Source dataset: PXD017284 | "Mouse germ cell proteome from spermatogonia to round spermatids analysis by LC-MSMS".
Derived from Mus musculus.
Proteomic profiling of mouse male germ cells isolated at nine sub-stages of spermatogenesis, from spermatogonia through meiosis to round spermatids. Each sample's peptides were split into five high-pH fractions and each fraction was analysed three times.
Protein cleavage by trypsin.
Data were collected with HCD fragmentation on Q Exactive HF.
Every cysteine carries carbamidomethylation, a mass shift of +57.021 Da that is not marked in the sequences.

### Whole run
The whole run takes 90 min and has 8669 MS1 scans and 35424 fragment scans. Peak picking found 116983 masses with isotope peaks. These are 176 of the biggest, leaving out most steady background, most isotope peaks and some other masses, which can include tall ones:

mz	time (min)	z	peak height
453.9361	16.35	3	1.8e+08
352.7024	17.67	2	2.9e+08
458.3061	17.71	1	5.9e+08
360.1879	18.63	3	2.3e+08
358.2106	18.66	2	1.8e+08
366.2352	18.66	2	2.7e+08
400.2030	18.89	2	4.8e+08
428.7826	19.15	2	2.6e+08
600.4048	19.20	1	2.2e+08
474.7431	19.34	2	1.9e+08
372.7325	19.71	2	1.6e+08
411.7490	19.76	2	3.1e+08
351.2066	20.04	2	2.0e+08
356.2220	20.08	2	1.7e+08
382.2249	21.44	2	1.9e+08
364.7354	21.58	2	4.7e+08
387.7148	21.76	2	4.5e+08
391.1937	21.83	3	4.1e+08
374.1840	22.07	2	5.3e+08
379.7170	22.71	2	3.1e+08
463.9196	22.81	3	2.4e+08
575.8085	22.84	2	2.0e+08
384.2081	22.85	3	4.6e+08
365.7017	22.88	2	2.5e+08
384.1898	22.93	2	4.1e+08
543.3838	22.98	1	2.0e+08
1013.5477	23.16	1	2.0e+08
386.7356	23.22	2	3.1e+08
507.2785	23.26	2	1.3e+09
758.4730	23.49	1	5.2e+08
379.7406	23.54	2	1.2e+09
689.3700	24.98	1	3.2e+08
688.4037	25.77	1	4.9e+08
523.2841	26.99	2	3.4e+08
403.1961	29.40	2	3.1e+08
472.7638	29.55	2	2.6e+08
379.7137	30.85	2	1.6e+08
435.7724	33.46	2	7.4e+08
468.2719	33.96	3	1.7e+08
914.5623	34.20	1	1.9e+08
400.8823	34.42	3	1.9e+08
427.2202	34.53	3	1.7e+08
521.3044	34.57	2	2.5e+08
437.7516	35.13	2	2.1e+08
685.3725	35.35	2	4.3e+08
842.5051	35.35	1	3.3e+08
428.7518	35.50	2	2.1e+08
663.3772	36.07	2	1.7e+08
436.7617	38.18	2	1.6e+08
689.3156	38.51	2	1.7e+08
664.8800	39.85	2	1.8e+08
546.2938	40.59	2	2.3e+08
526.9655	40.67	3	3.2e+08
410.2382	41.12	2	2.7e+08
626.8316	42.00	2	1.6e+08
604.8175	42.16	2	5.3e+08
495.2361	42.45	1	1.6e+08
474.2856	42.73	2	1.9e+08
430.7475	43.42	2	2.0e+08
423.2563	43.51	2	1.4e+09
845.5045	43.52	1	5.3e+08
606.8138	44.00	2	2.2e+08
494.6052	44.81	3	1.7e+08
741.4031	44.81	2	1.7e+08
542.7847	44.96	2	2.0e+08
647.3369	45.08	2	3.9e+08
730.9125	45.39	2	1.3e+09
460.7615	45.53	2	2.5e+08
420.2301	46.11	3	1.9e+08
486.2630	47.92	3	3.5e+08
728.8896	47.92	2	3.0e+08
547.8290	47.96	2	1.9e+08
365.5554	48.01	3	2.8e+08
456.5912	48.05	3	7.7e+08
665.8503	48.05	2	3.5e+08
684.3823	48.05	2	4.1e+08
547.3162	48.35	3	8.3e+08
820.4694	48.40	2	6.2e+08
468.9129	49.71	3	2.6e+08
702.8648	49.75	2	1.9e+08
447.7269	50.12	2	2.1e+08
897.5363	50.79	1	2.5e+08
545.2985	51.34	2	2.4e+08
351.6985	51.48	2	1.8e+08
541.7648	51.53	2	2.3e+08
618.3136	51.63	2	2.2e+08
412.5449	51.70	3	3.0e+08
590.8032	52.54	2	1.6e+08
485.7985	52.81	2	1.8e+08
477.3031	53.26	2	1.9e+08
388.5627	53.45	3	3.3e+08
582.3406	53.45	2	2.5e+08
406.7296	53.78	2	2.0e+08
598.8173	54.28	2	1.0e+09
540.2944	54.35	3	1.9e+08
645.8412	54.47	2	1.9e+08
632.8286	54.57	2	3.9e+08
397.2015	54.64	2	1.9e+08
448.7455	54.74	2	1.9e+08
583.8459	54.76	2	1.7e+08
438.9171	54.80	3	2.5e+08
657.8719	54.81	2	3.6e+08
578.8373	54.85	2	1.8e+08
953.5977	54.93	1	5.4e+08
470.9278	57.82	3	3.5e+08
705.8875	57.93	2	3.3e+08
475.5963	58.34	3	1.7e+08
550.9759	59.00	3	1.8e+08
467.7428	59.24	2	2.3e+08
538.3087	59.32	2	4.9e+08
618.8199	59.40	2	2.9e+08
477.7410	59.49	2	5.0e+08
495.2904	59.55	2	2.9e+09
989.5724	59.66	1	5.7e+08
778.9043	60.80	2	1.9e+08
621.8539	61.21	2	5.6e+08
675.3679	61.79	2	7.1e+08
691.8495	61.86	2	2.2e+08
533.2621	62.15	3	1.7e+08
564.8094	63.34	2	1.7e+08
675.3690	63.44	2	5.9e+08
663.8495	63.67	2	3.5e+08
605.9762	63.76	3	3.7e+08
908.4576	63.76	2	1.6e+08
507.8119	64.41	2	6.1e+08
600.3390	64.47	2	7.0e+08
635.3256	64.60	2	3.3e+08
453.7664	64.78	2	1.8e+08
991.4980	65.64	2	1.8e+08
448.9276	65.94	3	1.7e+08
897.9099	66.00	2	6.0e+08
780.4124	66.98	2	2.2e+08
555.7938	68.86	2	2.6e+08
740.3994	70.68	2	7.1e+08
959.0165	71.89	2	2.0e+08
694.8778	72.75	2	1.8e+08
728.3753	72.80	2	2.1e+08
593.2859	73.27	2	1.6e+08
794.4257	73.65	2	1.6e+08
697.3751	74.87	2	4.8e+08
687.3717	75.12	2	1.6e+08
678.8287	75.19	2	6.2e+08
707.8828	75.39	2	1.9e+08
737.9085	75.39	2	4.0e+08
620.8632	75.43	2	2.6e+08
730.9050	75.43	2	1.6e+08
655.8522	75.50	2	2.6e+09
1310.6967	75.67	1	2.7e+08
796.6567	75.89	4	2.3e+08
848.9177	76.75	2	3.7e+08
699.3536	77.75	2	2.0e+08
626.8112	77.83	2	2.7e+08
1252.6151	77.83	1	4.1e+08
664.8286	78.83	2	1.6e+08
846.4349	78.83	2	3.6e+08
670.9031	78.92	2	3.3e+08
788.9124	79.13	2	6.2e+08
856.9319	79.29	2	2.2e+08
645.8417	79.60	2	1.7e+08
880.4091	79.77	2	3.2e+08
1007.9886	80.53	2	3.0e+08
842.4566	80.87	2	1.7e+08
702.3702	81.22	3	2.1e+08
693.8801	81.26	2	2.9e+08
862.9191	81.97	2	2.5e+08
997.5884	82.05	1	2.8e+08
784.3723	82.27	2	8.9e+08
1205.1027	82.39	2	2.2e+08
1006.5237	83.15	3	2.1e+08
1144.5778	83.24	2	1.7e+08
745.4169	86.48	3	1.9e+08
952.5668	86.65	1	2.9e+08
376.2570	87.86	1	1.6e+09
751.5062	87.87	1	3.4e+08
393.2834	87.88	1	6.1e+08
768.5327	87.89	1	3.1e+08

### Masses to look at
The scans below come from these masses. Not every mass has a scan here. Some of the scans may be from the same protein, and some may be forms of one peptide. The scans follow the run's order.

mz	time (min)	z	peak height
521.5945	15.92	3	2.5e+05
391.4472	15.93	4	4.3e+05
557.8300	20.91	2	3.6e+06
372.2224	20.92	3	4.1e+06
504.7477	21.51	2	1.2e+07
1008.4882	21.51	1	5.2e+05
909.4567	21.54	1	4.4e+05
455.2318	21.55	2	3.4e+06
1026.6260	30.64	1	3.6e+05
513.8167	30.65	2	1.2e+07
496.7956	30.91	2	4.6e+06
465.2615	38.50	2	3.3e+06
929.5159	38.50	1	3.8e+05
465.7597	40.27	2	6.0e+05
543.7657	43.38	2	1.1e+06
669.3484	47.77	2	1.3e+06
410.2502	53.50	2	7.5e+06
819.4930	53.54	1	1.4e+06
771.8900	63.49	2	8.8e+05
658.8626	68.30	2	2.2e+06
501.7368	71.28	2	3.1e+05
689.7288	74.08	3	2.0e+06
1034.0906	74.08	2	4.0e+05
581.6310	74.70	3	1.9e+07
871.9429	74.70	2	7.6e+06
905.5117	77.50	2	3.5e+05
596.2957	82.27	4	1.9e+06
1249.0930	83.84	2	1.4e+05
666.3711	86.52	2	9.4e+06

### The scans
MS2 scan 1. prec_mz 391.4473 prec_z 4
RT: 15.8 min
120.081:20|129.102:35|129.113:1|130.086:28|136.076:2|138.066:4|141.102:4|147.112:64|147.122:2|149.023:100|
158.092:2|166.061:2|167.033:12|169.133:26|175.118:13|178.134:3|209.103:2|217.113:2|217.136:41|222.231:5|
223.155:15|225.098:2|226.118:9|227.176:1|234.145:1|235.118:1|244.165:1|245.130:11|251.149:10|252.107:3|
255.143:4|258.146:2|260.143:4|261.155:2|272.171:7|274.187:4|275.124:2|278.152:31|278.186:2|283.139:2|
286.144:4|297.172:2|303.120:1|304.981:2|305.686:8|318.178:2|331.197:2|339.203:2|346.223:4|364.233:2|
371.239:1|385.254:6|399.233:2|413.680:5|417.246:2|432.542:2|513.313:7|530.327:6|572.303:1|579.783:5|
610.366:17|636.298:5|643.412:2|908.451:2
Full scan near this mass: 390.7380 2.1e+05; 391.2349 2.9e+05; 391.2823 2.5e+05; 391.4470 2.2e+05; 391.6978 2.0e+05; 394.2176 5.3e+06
Possible sequences:
#1 VPAHHNCHPQLPR (99%)
Fragment annotation:
169.133: a_2
610.366: y_5
175.118: y_1
305.686: y_5++
513.313: y_4
272.171: y_2
385.254: y_3
579.783: y_9++
255.143: y_2-NH3
432.542: y_10+++
297.172: y_5-NH3++
158.092: y_1-NH3
129.113: imm(R)

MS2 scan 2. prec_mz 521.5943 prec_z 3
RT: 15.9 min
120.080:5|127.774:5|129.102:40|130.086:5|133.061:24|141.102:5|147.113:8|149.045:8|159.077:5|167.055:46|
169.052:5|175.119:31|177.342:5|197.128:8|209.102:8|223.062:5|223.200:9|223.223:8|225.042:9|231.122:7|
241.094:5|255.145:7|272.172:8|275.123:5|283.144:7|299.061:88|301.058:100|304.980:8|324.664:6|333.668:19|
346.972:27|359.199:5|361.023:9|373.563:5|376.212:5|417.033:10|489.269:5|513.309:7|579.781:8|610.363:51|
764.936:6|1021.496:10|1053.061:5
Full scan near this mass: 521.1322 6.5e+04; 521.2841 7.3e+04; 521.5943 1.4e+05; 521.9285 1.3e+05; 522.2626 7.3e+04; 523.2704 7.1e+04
Same neutral mass as scan 1, in a different charge state and at about the same time. Shared peaks include that scan's y_1, y_2, y_4, y_5 and y_9++.
Possible sequences:
#1 VPAHHNCHPQLPR (99%)
Fragment annotation:
610.363: y_5
175.119: y_1
1021.496: y_8
579.781: y_9++
272.172: y_2
197.128: b_2
513.309: y_4
255.145: y_2-NH3

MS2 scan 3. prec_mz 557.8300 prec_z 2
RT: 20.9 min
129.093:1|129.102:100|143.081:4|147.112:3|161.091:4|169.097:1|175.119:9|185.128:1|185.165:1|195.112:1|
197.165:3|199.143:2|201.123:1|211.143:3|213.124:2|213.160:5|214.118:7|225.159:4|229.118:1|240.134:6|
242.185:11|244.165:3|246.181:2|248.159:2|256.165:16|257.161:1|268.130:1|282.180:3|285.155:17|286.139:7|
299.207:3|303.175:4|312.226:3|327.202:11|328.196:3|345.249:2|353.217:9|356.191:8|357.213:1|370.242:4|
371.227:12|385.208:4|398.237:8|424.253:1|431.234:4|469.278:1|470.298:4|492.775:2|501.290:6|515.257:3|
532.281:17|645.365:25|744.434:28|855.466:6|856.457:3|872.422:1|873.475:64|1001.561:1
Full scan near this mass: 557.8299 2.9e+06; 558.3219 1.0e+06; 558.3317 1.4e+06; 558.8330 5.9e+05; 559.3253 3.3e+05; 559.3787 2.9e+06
Possible sequences:
#1 LKEVLTQQR (99%)
Fragment annotation:
873.475: y_7
744.434: y_6
645.365: y_5
532.281: y_4
371.227: b_3
242.185: b_2
175.119: y_1
353.217: b_3-H2O
501.290: y_8++
855.466: y_7-H2O
213.160: VL internal
303.175: y_2
431.234: y_3
225.159: b_2-NH3
470.298: b_4
856.457: y_7-NH3
515.257: y_4-NH3
492.775: y_8-NH3++
229.118: EV internal
357.213: KEV internal
185.165: VL-CO internal
201.123: EV-CO internal
1001.561: y_8

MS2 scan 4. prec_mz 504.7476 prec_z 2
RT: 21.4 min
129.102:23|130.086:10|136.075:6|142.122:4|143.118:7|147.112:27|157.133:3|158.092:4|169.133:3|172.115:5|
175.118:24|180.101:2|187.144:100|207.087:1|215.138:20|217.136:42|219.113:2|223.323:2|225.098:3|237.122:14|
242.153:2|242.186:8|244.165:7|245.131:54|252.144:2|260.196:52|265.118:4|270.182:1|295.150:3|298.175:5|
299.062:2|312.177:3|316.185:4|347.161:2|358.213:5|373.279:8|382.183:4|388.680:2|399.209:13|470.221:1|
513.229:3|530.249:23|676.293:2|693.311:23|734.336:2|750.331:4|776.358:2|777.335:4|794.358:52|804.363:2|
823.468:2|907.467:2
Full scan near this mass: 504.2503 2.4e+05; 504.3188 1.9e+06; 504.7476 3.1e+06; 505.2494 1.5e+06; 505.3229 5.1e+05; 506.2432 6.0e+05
Possible sequences:
#1 TLTYMSHR (99%)
Fragment annotation:
187.144: a_2
794.358: y_6
175.118: y_1
693.311: y_5
530.249: y_4
215.138: b_2
237.122: TY-CO internal
399.209: y_3
136.075: imm(Y)
298.175: b_3-H2O
265.118: TY internal
316.185: b_3
382.183: y_3-NH3
158.092: y_1-NH3
777.335: y_6-NH3
312.177: y_2
295.150: y_2-NH3
225.098: SH internal
388.680: y_6-H2O++
347.161: y_5++
207.087: SH-H2O internal

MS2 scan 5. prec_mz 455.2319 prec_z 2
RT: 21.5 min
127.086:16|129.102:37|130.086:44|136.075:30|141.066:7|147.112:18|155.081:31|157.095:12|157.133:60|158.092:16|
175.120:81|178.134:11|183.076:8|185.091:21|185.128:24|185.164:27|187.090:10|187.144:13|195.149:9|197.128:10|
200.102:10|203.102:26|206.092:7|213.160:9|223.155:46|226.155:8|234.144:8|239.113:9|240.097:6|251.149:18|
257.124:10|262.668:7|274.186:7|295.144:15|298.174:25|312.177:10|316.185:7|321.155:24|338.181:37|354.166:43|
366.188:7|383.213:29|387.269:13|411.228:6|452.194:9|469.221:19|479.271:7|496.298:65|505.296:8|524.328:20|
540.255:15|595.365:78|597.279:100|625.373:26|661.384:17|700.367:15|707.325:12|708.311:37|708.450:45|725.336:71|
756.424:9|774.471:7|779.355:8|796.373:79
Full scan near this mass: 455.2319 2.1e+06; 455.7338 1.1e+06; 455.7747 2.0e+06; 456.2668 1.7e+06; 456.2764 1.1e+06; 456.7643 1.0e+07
Possible sequences:
#1 IAQGAMYR (99%)
Fragment annotation:
597.279: y_5
175.120: y_1
796.373: y_7
725.336: y_6
157.133: a_2
338.181: y_2
708.311: y_6-NH3
136.075: imm(Y)
321.155: y_2-NH3
185.128: b_2
469.221: y_3
158.092: y_1-NH3
540.255: y_4
257.124: AQG internal
200.102: AQ internal
452.194: y_3-NH3
779.355: y_7-NH3

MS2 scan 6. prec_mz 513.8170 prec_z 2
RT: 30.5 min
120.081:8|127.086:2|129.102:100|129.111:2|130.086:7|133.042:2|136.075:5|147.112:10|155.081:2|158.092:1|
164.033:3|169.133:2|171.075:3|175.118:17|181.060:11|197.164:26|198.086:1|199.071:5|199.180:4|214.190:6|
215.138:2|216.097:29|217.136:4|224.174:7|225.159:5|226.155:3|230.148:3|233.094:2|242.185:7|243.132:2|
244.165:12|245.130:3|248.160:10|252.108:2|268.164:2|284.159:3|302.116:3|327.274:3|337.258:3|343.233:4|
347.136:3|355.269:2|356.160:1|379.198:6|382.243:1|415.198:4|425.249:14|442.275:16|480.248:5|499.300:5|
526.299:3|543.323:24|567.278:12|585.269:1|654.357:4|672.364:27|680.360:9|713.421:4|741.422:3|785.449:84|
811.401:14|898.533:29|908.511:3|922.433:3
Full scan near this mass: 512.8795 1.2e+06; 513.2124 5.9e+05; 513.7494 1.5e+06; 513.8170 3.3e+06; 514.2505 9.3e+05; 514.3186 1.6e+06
Possible sequences:
#1 KIIETPGIR (99%)
Fragment annotation:
785.449: y_7
898.533: y_8
672.364: y_6
543.323: y_5
175.118: y_1
442.275: y_4
425.249: y_4-NH3
224.174: b_2-H2O
242.185: b_2
214.190: a_2
225.159: b_2-NH3
654.357: y_6-H2O
337.258: b_3-H2O
327.274: a_3
526.299: y_5-NH3
155.081: PG internal
215.138: IE-CO internal
355.269: b_3
268.164: PGI internal
129.111: imm(R)
127.086: PG-CO internal
243.132: IE internal
158.092: y_1-NH3

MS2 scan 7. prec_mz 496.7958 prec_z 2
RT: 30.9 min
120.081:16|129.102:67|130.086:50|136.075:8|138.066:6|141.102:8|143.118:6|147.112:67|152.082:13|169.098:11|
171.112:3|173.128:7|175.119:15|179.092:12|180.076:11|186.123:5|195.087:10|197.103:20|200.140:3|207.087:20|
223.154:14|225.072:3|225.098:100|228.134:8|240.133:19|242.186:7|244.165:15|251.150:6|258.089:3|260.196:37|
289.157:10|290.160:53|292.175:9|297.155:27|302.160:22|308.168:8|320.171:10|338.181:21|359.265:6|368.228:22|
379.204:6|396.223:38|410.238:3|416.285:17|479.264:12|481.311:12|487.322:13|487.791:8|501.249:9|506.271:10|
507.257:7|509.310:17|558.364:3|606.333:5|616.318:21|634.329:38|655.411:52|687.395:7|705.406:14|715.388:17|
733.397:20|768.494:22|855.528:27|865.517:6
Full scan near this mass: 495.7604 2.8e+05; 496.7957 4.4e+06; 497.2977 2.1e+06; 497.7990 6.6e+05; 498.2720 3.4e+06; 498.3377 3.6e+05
Possible sequences:
#1 HSLPAAGVLK (99%)
Fragment annotation:
225.098: b_2
147.112: y_1
129.102: y_1-H2O
655.411: y_7
130.086: y_1-NH3
396.223: PAAGV internal
634.329: b_7
260.196: y_2
855.528: y_9
297.155: PAAG internal
768.494: y_8
616.318: b_7-H2O
338.181: b_3
207.087: b_2-H2O
197.103: a_2
733.397: b_8
240.133: PAA internal
509.310: PAAGVL internal
715.388: b_8-H2O
416.285: y_4
244.165: y_5++
705.406: a_8
487.322: y_5
169.098: PA internal
506.271: b_5
320.171: b_3-H2O
289.157: b_6++
487.791: p-H2O++
141.102: PA-CO internal
228.134: AGV internal
242.186: y_2-H2O
359.265: y_3
606.333: a_7
558.364: y_6

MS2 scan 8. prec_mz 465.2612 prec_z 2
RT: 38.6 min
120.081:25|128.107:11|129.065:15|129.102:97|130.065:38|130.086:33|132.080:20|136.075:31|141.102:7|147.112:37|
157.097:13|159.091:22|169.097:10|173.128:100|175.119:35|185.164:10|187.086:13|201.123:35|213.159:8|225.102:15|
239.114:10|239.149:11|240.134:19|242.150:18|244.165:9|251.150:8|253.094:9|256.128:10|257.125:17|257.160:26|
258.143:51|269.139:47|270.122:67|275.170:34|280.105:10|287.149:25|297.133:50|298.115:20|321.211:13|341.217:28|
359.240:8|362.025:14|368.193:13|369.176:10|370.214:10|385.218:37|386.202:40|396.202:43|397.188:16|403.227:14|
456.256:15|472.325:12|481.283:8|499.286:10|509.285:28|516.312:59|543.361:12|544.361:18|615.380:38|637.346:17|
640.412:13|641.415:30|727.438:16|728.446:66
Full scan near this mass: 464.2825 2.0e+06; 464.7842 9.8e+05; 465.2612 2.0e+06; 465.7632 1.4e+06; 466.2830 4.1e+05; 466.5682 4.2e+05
Possible sequences:
#1 QWVLQQK (99%)
Fragment annotation:
129.102: y_1-H2O
516.312: y_4
258.143: y_2-NH3
297.133: b_2-H2O
396.202: b_3-H2O
386.202: y_3-NH3
615.380: y_5
147.112: y_1
385.218: y_3-H2O
275.170: y_2
130.086: y_1-NH3
341.217: VLQ internal
509.285: b_4-H2O
257.160: y_2-H2O
287.149: a_2
159.091: imm(W)
298.115: b_2-NH3
637.346: b_5-H2O
397.188: b_3-NH3
456.256: p-H2O++
403.227: y_3
499.286: y_4-NH3
Probably mixed in: TVSPALIAR [z=2] - y_1 175.119, b_2 201.123, y_3 359.240, y_4 472.325, y_5 543.361, y_6 640.412, y_7 727.438

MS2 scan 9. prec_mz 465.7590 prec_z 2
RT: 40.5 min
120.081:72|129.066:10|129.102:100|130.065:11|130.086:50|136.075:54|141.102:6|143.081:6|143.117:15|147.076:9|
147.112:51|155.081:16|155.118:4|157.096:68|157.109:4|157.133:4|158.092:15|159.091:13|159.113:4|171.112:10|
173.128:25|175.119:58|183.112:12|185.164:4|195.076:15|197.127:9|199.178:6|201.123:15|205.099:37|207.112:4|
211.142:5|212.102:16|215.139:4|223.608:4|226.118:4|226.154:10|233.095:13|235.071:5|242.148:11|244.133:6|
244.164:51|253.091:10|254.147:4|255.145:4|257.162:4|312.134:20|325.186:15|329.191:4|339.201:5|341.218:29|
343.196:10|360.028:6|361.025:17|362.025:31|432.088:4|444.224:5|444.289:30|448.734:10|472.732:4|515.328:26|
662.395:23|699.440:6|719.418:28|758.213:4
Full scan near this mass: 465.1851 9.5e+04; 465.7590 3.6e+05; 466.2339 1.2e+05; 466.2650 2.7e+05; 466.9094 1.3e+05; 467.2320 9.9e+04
Possible sequences:
#1 NPGFAAVVR (99%)
Fragment annotation:
120.081: imm(F)
175.119: y_1
444.289: y_4
341.218: AAVV internal
719.418: y_7
515.328: y_5
662.395: y_6
212.102: b_2
195.076: b_2-NH3
158.092: y_1-NH3
242.148: AAV internal
444.224: PGFAA internal
157.109: y_1-H2O
257.162: y_2-NH3

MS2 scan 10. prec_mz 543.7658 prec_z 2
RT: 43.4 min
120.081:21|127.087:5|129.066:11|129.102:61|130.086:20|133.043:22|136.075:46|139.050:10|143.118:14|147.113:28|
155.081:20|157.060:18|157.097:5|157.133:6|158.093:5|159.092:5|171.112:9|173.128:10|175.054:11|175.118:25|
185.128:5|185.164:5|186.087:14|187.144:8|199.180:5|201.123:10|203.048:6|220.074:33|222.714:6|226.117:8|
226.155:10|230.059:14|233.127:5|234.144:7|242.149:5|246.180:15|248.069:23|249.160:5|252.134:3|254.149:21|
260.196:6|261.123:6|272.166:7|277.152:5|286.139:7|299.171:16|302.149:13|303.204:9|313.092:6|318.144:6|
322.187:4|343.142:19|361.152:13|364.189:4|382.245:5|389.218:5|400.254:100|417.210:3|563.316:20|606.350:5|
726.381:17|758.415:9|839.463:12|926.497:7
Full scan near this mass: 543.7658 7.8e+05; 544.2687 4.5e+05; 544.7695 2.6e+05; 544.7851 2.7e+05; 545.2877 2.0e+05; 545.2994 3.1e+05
Possible sequences:
#1 CSLYYPGVK (99%)
Fragment annotation:
400.254: y_4
129.102: y_1-H2O
136.075: imm(Y)
220.074: a_2
147.113: y_1
248.069: b_2
133.043: a_1
254.149: PGV internal
130.086: y_1-NH3
563.316: y_5
155.081: PG internal
343.142: b_3-H2O
726.381: y_6
246.180: y_2
230.059: b_2-H2O
361.152: b_3
839.463: y_7
201.123: SL internal
173.128: SL-CO internal
303.204: y_3
926.497: y_8
318.144: YPG internal
261.123: YP internal
233.127: YP-CO internal
127.087: PG-CO internal
382.245: y_4-H2O
157.097: GV internal
249.160: LY-CO internal
277.152: LY internal
417.210: YPGV internal

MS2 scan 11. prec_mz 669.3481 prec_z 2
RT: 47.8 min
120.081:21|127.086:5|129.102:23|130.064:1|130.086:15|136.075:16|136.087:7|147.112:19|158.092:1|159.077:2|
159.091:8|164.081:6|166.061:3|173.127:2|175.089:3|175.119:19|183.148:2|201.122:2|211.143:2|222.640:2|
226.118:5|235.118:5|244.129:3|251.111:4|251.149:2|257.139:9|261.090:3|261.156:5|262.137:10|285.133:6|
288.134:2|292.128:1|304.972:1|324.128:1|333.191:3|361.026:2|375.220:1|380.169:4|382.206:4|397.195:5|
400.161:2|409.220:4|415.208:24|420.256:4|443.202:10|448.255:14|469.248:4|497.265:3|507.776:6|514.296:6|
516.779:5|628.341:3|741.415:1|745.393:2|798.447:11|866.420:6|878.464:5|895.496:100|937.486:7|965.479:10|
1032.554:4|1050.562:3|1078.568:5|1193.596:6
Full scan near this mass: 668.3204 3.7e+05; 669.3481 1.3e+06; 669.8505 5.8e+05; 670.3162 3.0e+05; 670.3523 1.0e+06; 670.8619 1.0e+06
Possible sequences:
#1 ASFHPGLNPLER (99%)
Fragment annotation:
895.496: y_8
415.208: a_4
120.081: imm(F)
175.119: y_1
448.255: y_8++
798.447: y_7
443.202: b_4
257.139: FH-CO internal
285.133: FH internal
514.296: y_4
507.776: y_9-H2O++
878.464: y_8-NH3
235.118: HP internal
516.779: y_9++
382.206: PGLN internal
1032.554: y_9
628.341: y_5
497.265: y_4-NH3
159.077: b_2
211.143: PL internal
288.134: b_3-H2O
183.148: PL-CO internal
158.092: y_1-NH3
741.415: y_6

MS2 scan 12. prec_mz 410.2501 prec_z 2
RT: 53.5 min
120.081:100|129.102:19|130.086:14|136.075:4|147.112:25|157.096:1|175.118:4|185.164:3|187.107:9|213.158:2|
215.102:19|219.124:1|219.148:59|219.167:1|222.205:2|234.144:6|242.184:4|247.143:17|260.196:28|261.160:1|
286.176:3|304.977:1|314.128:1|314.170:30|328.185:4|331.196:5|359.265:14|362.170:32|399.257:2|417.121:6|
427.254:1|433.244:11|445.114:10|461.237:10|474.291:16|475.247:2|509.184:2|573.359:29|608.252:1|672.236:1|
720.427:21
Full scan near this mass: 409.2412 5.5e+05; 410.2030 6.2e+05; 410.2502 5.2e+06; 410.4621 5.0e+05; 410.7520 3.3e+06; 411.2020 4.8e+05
Possible sequences:
#1 VFVDVLK (99%)
Fragment annotation:
120.081: imm(F)
219.148: a_2
362.170: FVD internal
314.170: VDV internal
573.359: y_5
260.196: y_2
147.112: y_1
720.427: y_6
215.102: VD internal
129.102: y_1-H2O
247.143: b_2
474.291: y_4
359.265: y_3
130.086: y_1-NH3
433.244: a_4
461.237: b_4
187.107: VD-CO internal
242.184: y_2-H2O
328.185: DVL internal
185.164: VL-CO internal
213.158: VL internal
427.254: VDVL internal

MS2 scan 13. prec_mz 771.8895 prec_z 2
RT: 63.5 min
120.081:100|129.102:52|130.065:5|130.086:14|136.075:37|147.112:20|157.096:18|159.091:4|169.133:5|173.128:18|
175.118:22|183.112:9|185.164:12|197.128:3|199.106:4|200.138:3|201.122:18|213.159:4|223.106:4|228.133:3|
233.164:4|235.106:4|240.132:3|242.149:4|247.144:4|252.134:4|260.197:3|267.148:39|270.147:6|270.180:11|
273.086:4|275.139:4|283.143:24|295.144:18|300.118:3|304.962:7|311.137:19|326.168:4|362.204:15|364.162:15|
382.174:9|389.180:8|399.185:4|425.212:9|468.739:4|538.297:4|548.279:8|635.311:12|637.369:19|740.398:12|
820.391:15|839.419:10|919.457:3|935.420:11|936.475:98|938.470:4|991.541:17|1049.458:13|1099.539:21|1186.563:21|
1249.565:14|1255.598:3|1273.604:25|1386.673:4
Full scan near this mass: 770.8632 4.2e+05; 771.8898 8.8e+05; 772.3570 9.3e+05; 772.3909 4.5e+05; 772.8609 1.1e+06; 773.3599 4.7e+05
Possible sequences:
#1 GVLSSYPSDVISYR (99%)
Fragment annotation:
936.475: y_8
129.102: a_2
136.075: imm(Y)
1273.604: y_11
175.118: y_1
1099.539: y_9
1186.563: y_10
637.369: y_5
201.122: LS internal
173.128: LS-CO internal
157.096: b_2
185.164: VL-CO internal
270.180: b_3
839.419: y_7
425.212: y_3
183.112: LS-H2O internal
538.297: y_4
468.739: y_8++
213.159: VL internal
1386.673: y_12
399.185: PSDV internal
919.457: y_8-NH3
1255.598: y_11-H2O
300.118: PSD internal

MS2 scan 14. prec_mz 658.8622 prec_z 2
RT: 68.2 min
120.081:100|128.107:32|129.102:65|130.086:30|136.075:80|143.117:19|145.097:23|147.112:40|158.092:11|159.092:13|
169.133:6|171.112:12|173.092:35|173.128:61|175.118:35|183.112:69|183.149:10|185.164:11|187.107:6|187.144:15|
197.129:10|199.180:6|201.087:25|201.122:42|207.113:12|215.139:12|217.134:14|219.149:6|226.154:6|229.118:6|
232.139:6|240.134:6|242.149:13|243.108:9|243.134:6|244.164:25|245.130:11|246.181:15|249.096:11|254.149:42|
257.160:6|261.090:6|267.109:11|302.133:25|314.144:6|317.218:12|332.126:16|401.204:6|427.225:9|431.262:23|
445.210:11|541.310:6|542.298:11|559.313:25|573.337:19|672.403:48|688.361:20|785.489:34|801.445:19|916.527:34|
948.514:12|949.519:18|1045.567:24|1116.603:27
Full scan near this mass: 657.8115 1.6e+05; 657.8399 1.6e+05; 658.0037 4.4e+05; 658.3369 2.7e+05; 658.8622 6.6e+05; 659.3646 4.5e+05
Possible sequences:
#1 VTAEMLLQNAVK (99%)
Fragment annotation:
183.112: b_2-H2O
129.102: y_1-H2O
173.128: a_2
672.403: y_6
201.122: b_2
254.149: b_3-H2O
147.112: y_1
173.092: TA internal
916.527: y_8
785.489: y_7
130.086: y_1-NH3
1116.603: y_10
201.087: AE internal
302.133: TAE internal
244.164: a_3
559.313: y_5
1045.567: y_9
145.097: TA-CO internal
431.262: y_4
143.117: AV-CO internal
332.126: AEM internal
246.181: y_2
217.134: ML-CO internal
242.149: LQ internal
317.218: y_3
171.112: AV internal
542.298: y_5-NH3
445.210: AEML internal
245.130: ML internal
243.108: QN internal
401.204: b_4
314.144: QNA internal
261.090: EM internal

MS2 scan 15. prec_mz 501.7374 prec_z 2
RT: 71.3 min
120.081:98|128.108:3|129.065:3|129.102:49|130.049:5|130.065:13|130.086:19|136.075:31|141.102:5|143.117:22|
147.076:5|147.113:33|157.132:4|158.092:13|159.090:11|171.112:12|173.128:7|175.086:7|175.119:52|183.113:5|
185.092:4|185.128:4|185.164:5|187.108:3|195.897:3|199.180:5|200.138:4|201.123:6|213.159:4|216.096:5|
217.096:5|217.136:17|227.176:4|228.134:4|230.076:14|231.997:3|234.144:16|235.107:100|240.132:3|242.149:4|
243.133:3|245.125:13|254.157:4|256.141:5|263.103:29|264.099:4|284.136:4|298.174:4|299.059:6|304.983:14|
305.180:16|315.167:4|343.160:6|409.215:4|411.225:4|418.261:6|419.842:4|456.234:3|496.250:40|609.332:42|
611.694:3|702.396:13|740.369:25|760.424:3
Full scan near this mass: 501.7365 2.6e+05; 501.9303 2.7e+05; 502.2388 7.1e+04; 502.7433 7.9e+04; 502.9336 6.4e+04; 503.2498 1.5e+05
Possible sequences:
#1 DFMLSFSR (99%)
Fragment annotation:
235.107: a_2
120.081: imm(F)
175.119: y_1
609.332: y_5
496.250: y_4
263.103: b_2
740.369: y_6
245.125: y_2-NH3
158.092: y_1-NH3
173.128: LS-CO internal
201.123: LS internal
183.113: LS-H2O internal
409.215: y_3

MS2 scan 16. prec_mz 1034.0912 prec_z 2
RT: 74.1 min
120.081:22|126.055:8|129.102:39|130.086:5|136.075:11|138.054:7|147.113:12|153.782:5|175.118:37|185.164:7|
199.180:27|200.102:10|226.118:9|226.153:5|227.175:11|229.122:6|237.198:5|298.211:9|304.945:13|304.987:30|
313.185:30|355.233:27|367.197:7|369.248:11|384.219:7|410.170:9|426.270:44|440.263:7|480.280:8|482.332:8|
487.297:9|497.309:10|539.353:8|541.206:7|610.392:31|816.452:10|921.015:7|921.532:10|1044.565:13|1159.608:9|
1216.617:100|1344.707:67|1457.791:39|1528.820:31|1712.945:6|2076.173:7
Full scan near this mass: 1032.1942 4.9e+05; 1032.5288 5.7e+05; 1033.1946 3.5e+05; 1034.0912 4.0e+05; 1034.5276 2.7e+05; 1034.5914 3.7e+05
Possible sequences:
#1 LIQALALKGDVESIEAIQR (99%)
Fragment annotation:
1216.617: y_11
1344.707: y_12
426.270: b_4
1457.791: y_13
175.118: y_1
610.392: b_6
1528.820: y_14
313.185: IQA internal
355.233: b_3
199.180: a_2
1044.565: y_9
227.175: b_2
369.248: ALAL internal
200.102: QA internal
816.452: y_7
298.211: LAL internal
487.297: y_4
539.353: b_5
921.015: y_17++
1712.945: y_16

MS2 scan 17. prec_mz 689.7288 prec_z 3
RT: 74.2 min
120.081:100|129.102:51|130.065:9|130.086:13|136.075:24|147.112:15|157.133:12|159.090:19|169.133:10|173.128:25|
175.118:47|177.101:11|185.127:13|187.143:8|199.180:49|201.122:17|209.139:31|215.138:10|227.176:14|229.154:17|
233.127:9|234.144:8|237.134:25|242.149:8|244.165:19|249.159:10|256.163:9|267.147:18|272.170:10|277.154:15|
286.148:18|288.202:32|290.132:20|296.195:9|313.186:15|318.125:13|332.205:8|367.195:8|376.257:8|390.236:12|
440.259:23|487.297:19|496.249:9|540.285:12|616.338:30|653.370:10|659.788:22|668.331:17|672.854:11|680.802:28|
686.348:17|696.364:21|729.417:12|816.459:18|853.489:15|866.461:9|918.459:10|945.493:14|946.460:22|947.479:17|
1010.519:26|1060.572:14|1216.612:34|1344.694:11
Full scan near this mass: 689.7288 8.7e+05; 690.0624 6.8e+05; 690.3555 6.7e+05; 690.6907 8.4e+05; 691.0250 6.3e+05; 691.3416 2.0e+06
Same neutral mass as scan 16, at another charge and at about the same time. The peaks in common include that scan's b_2, y_1, y_4, y_7, y_11 and y_12.
Possible sequences:
#1 LIQALALKGDVESIEAIQR (99%)
Fragment annotation:
199.180: a_2
175.118: y_1
1216.612: y_11
616.338: y_5
487.297: y_4
816.459: y_7
286.148: y_2-NH3
313.186: IQA internal
227.176: b_2
945.493: y_8
729.417: y_6
1344.694: y_12
672.854: y_12++
256.163: ALA internal

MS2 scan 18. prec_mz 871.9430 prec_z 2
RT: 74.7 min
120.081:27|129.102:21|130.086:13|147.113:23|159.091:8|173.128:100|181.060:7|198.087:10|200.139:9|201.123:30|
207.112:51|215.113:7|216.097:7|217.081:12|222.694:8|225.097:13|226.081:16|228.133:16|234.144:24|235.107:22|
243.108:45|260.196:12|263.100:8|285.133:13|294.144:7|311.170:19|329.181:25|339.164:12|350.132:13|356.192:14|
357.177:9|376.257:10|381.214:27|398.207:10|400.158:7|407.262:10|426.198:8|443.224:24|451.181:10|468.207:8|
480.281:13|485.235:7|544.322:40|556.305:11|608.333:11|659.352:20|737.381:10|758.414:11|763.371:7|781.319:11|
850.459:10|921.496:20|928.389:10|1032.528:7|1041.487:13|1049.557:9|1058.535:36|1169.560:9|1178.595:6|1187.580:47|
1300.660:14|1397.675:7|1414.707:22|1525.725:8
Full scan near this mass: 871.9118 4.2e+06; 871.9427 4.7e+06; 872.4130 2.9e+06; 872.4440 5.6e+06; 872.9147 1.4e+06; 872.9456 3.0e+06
Possible sequences:
#1 TVQNIEWNVDHFLK (99%)
Fragment annotation:
173.128: a_2
1187.580: y_9
243.108: QN internal
544.322: y_4
1058.535: y_8
201.123: b_2
120.081: imm(F)
329.181: b_3
443.224: b_4
147.113: y_1
1414.707: y_11
129.102: y_1-H2O
659.352: y_5
311.170: b_3-H2O
228.133: VQ internal
1300.660: y_10
356.192: QNI internal
285.133: HF internal
130.086: y_1-NH3
339.164: NIE-H2O internal
260.196: y_2
758.414: y_6
556.305: b_5
407.262: y_3
357.177: NIE internal
1169.560: y_9-H2O
200.139: VQ-CO internal
426.198: b_4-NH3
1525.725: y_12-NH3
159.091: imm(W)
485.235: QNIE internal
763.371: y_12-NH3++
215.113: QN-CO internal
400.158: DHF internal
1397.675: y_11-NH3

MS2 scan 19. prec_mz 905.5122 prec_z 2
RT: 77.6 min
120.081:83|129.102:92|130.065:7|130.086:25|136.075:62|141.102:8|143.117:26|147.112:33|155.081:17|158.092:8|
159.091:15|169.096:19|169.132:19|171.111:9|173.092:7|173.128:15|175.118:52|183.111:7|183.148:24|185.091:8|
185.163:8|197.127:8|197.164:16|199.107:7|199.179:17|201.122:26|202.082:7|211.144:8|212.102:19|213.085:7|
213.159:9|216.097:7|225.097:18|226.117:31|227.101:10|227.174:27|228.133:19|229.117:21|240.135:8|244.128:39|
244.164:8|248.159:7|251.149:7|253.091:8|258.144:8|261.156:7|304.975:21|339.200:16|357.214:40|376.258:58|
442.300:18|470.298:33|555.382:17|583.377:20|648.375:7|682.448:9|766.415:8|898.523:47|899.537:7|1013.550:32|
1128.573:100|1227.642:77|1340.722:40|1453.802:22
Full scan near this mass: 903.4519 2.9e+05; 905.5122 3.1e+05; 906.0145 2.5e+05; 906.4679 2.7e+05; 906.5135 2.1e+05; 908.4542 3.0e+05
Possible sequences:
#1 KDILLVN[Deamidated]DHLLNFVR (99%)
Fragment annotation:
1128.573: y_9
120.081: imm(F)
1227.642: y_10
175.118: y_1
898.523: y_7
357.214: b_3
1340.722: y_11
244.128: b_2
470.298: b_4
1013.550: y_8
226.117: b_2-H2O
227.174: IL internal
201.122: DI-CO internal
1453.802: y_12
229.117: DI internal
583.377: b_5
228.133: LN internal
442.300: a_4
225.097: DH-CO internal
555.382: a_5
199.179: IL-CO internal
339.200: b_3-H2O
227.101: b_2-NH3
213.159: LV internal
682.448: b_6
253.091: DH internal
158.092: y_1-NH3
185.163: LV-CO internal
648.375: y_5
251.149: HL internal

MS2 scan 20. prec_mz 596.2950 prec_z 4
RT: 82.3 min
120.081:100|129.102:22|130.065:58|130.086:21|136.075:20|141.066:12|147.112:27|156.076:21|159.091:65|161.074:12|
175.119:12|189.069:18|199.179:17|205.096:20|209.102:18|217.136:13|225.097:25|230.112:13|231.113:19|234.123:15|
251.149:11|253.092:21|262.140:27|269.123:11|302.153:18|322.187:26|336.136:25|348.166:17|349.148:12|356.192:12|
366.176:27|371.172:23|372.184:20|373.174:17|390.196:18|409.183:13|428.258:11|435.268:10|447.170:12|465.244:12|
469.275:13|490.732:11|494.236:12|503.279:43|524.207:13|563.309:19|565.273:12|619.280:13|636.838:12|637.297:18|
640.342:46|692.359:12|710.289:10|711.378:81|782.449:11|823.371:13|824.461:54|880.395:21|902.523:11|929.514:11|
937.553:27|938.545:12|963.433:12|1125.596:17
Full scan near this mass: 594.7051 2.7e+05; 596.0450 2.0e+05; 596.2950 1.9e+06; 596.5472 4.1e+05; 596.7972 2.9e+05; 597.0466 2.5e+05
Possible sequences: not identified

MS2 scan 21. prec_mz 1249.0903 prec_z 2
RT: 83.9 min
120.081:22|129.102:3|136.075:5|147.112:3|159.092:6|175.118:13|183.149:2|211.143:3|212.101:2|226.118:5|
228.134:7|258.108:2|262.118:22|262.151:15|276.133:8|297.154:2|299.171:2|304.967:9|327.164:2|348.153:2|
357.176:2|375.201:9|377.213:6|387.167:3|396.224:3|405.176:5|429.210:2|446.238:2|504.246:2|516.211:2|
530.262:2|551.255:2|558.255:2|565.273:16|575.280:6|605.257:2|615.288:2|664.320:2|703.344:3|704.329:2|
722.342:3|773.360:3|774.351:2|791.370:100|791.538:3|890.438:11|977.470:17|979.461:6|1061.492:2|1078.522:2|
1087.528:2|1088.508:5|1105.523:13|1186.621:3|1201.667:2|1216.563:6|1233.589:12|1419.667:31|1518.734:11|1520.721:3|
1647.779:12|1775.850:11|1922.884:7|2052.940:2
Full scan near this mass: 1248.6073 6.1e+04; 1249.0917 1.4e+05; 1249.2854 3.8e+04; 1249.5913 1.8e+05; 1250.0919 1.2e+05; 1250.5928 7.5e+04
Possible sequences:
#1 FNLAEFQEVWQQSVPEGMTTR (99%)
Fragment annotation:
791.370: y_7
1419.667: y_12
120.081: imm(F)
262.118: b_2
977.470: y_9
565.273: y_5
175.118: y_1
1105.523: y_10
1647.779: y_14
1233.589: y_11
1518.734: y_13
890.438: y_8
1775.850: y_15
375.201: b_3
276.133: FQ internal
1922.884: y_16
228.134: NL internal
575.280: b_5
979.461: b_8
377.213: y_3
159.092: imm(W)
1216.563: y_11-NH3
1088.508: y_10-NH3
405.176: EFQ internal
387.167: EFQ-H2O internal
722.342: b_6
773.360: y_7-H2O
1520.721: b_12
504.246: FQEV internal
1061.492: b_9-NH3
299.171: NLA internal
258.108: QE internal
774.351: y_7-NH3
1078.522: b_9
348.153: AEF internal
558.255: b_5-NH3
357.176: QEV internal
1087.528: y_10-H2O
516.211: PEGMT internal
704.329: b_6-H2O
446.238: b_4
429.210: b_4-NH3

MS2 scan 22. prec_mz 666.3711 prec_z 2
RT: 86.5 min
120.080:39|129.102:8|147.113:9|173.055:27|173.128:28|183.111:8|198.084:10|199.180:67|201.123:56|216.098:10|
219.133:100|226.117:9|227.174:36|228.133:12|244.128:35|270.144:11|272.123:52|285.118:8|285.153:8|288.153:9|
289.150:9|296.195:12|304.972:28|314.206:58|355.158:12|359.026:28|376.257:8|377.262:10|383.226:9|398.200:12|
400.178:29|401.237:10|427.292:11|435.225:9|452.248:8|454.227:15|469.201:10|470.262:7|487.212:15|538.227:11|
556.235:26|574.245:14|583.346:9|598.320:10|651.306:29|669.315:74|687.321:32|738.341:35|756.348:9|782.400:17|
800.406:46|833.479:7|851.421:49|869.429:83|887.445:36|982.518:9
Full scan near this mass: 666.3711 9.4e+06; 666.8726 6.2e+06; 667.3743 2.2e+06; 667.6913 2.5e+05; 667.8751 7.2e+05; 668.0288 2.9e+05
Possible sequences:
#1 DGVQSSLLSLLIS (99%)
Fragment annotation:
219.133: y_2
869.429: b_9-H2O
669.315: b_7-H2O
199.180: LL-CO internal
314.206: y_3-H2O
201.123: y_2-H2O
272.123: b_3
800.406: b_8
227.174: LL internal
887.445: b_9
244.128: a_3
687.321: b_7
400.178: b_4
173.055: b_2
556.235: b_6-H2O
782.400: b_8-H2O
487.212: b_5
574.245: b_6
228.133: VQ internal
270.144: SSL-H2O internal
427.292: y_4-H2O
469.201: b_5-H2O
216.098: QS internal
401.237: SSLL internal
198.084: QS-H2O internal
288.153: SSL internal
982.518: b_10-H2O
285.153: GVQ internal

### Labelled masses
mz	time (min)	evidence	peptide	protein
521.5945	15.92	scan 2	VPAHHNCHPQLPR	Fgd6
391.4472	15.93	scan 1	VPAHHNCHPQLPR	Fgd6
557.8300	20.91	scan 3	LKEVLTQQR	Fgd6
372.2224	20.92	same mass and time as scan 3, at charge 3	LKEVLTQQR	Fgd6
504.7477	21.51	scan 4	TLTYMSHR	Suz12
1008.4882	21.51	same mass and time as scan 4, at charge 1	TLTYMSHR	Suz12
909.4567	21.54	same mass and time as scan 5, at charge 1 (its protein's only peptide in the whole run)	IAQGAMYR	Anxa6 (rests on one peptide)
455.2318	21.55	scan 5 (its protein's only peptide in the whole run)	IAQGAMYR	Anxa6 (rests on one peptide)
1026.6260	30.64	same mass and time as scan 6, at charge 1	KIIETPGIR	Lrpprc
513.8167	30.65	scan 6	KIIETPGIR	Lrpprc
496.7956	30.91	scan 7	HSLPAAGVLK	Fgd6
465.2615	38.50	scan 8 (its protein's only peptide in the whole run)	QWVLQQK	Zwint (rests on one peptide)
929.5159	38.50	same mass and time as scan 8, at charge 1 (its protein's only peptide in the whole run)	QWVLQQK	Zwint (rests on one peptide)
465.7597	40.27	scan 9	NPGFAAVVR	Fgd6
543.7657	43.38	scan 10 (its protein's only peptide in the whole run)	CSLYYPGVK	Shoc1 (rests on one peptide)
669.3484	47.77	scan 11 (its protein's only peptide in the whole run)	ASFHPGLNPLER	Rere (rests on one peptide)
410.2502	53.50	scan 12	VFVDVLK	Fgd6
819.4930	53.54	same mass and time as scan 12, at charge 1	VFVDVLK	Fgd6
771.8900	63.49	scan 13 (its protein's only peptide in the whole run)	GVLSSYPSDVISYR	Pms2 (rests on one peptide)
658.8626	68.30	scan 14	VTAEMLLQNAVK	DSCC1
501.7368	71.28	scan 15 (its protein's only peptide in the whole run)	DFMLSFSR	Smarcd3 (rests on one peptide)
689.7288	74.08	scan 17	LIQALALKGDVESIEAIQR	Lrpprc
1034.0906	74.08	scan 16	LIQALALKGDVESIEAIQR	Lrpprc
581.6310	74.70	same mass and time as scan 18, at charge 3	TVQNIEWNVDHFLK	Xlr4c
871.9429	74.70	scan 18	TVQNIEWNVDHFLK	Xlr4c
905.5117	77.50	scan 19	KDILLVN[Deamidated]DHLLNFVR	Pds5b
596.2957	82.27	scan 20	unknown	-
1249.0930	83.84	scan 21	FNLAEFQEVWQQSVPEGMTTR	DSCC1
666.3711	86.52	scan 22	DGVQSSLLSLLIS	a variant or close relative of Xlr4c

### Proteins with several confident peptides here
- Scans 1, 2, 3, 7, 9 and 12: 5 peptides of FYVE, RhoGEF and PH domain-containing protein 6 (Fgd6, Q69ZL1). These scans cover residues 181-189, 233-245, 481-490, 855-861 and 957-965 of its 1399 residues.
- Scans 6, 16 and 17: 2 peptides of Leucine-rich PPR motif-containing protein, mitochondrial (Lrpprc, Q6PB66). These scans cover residues 908-916 and 1144-1162 of its 1392 residues.
- Scans 14 and 21: 2 peptides of Sister chromatid cohesion protein DCC1 (DSCC1, Q14AI0). These scans cover residues 277-309 of its 399 residues.
- Scans 18 and 22: 2 peptides of X-linked lymphocyte-regulated 4C (Xlr4c, Q3TKR2) or of its close relatives.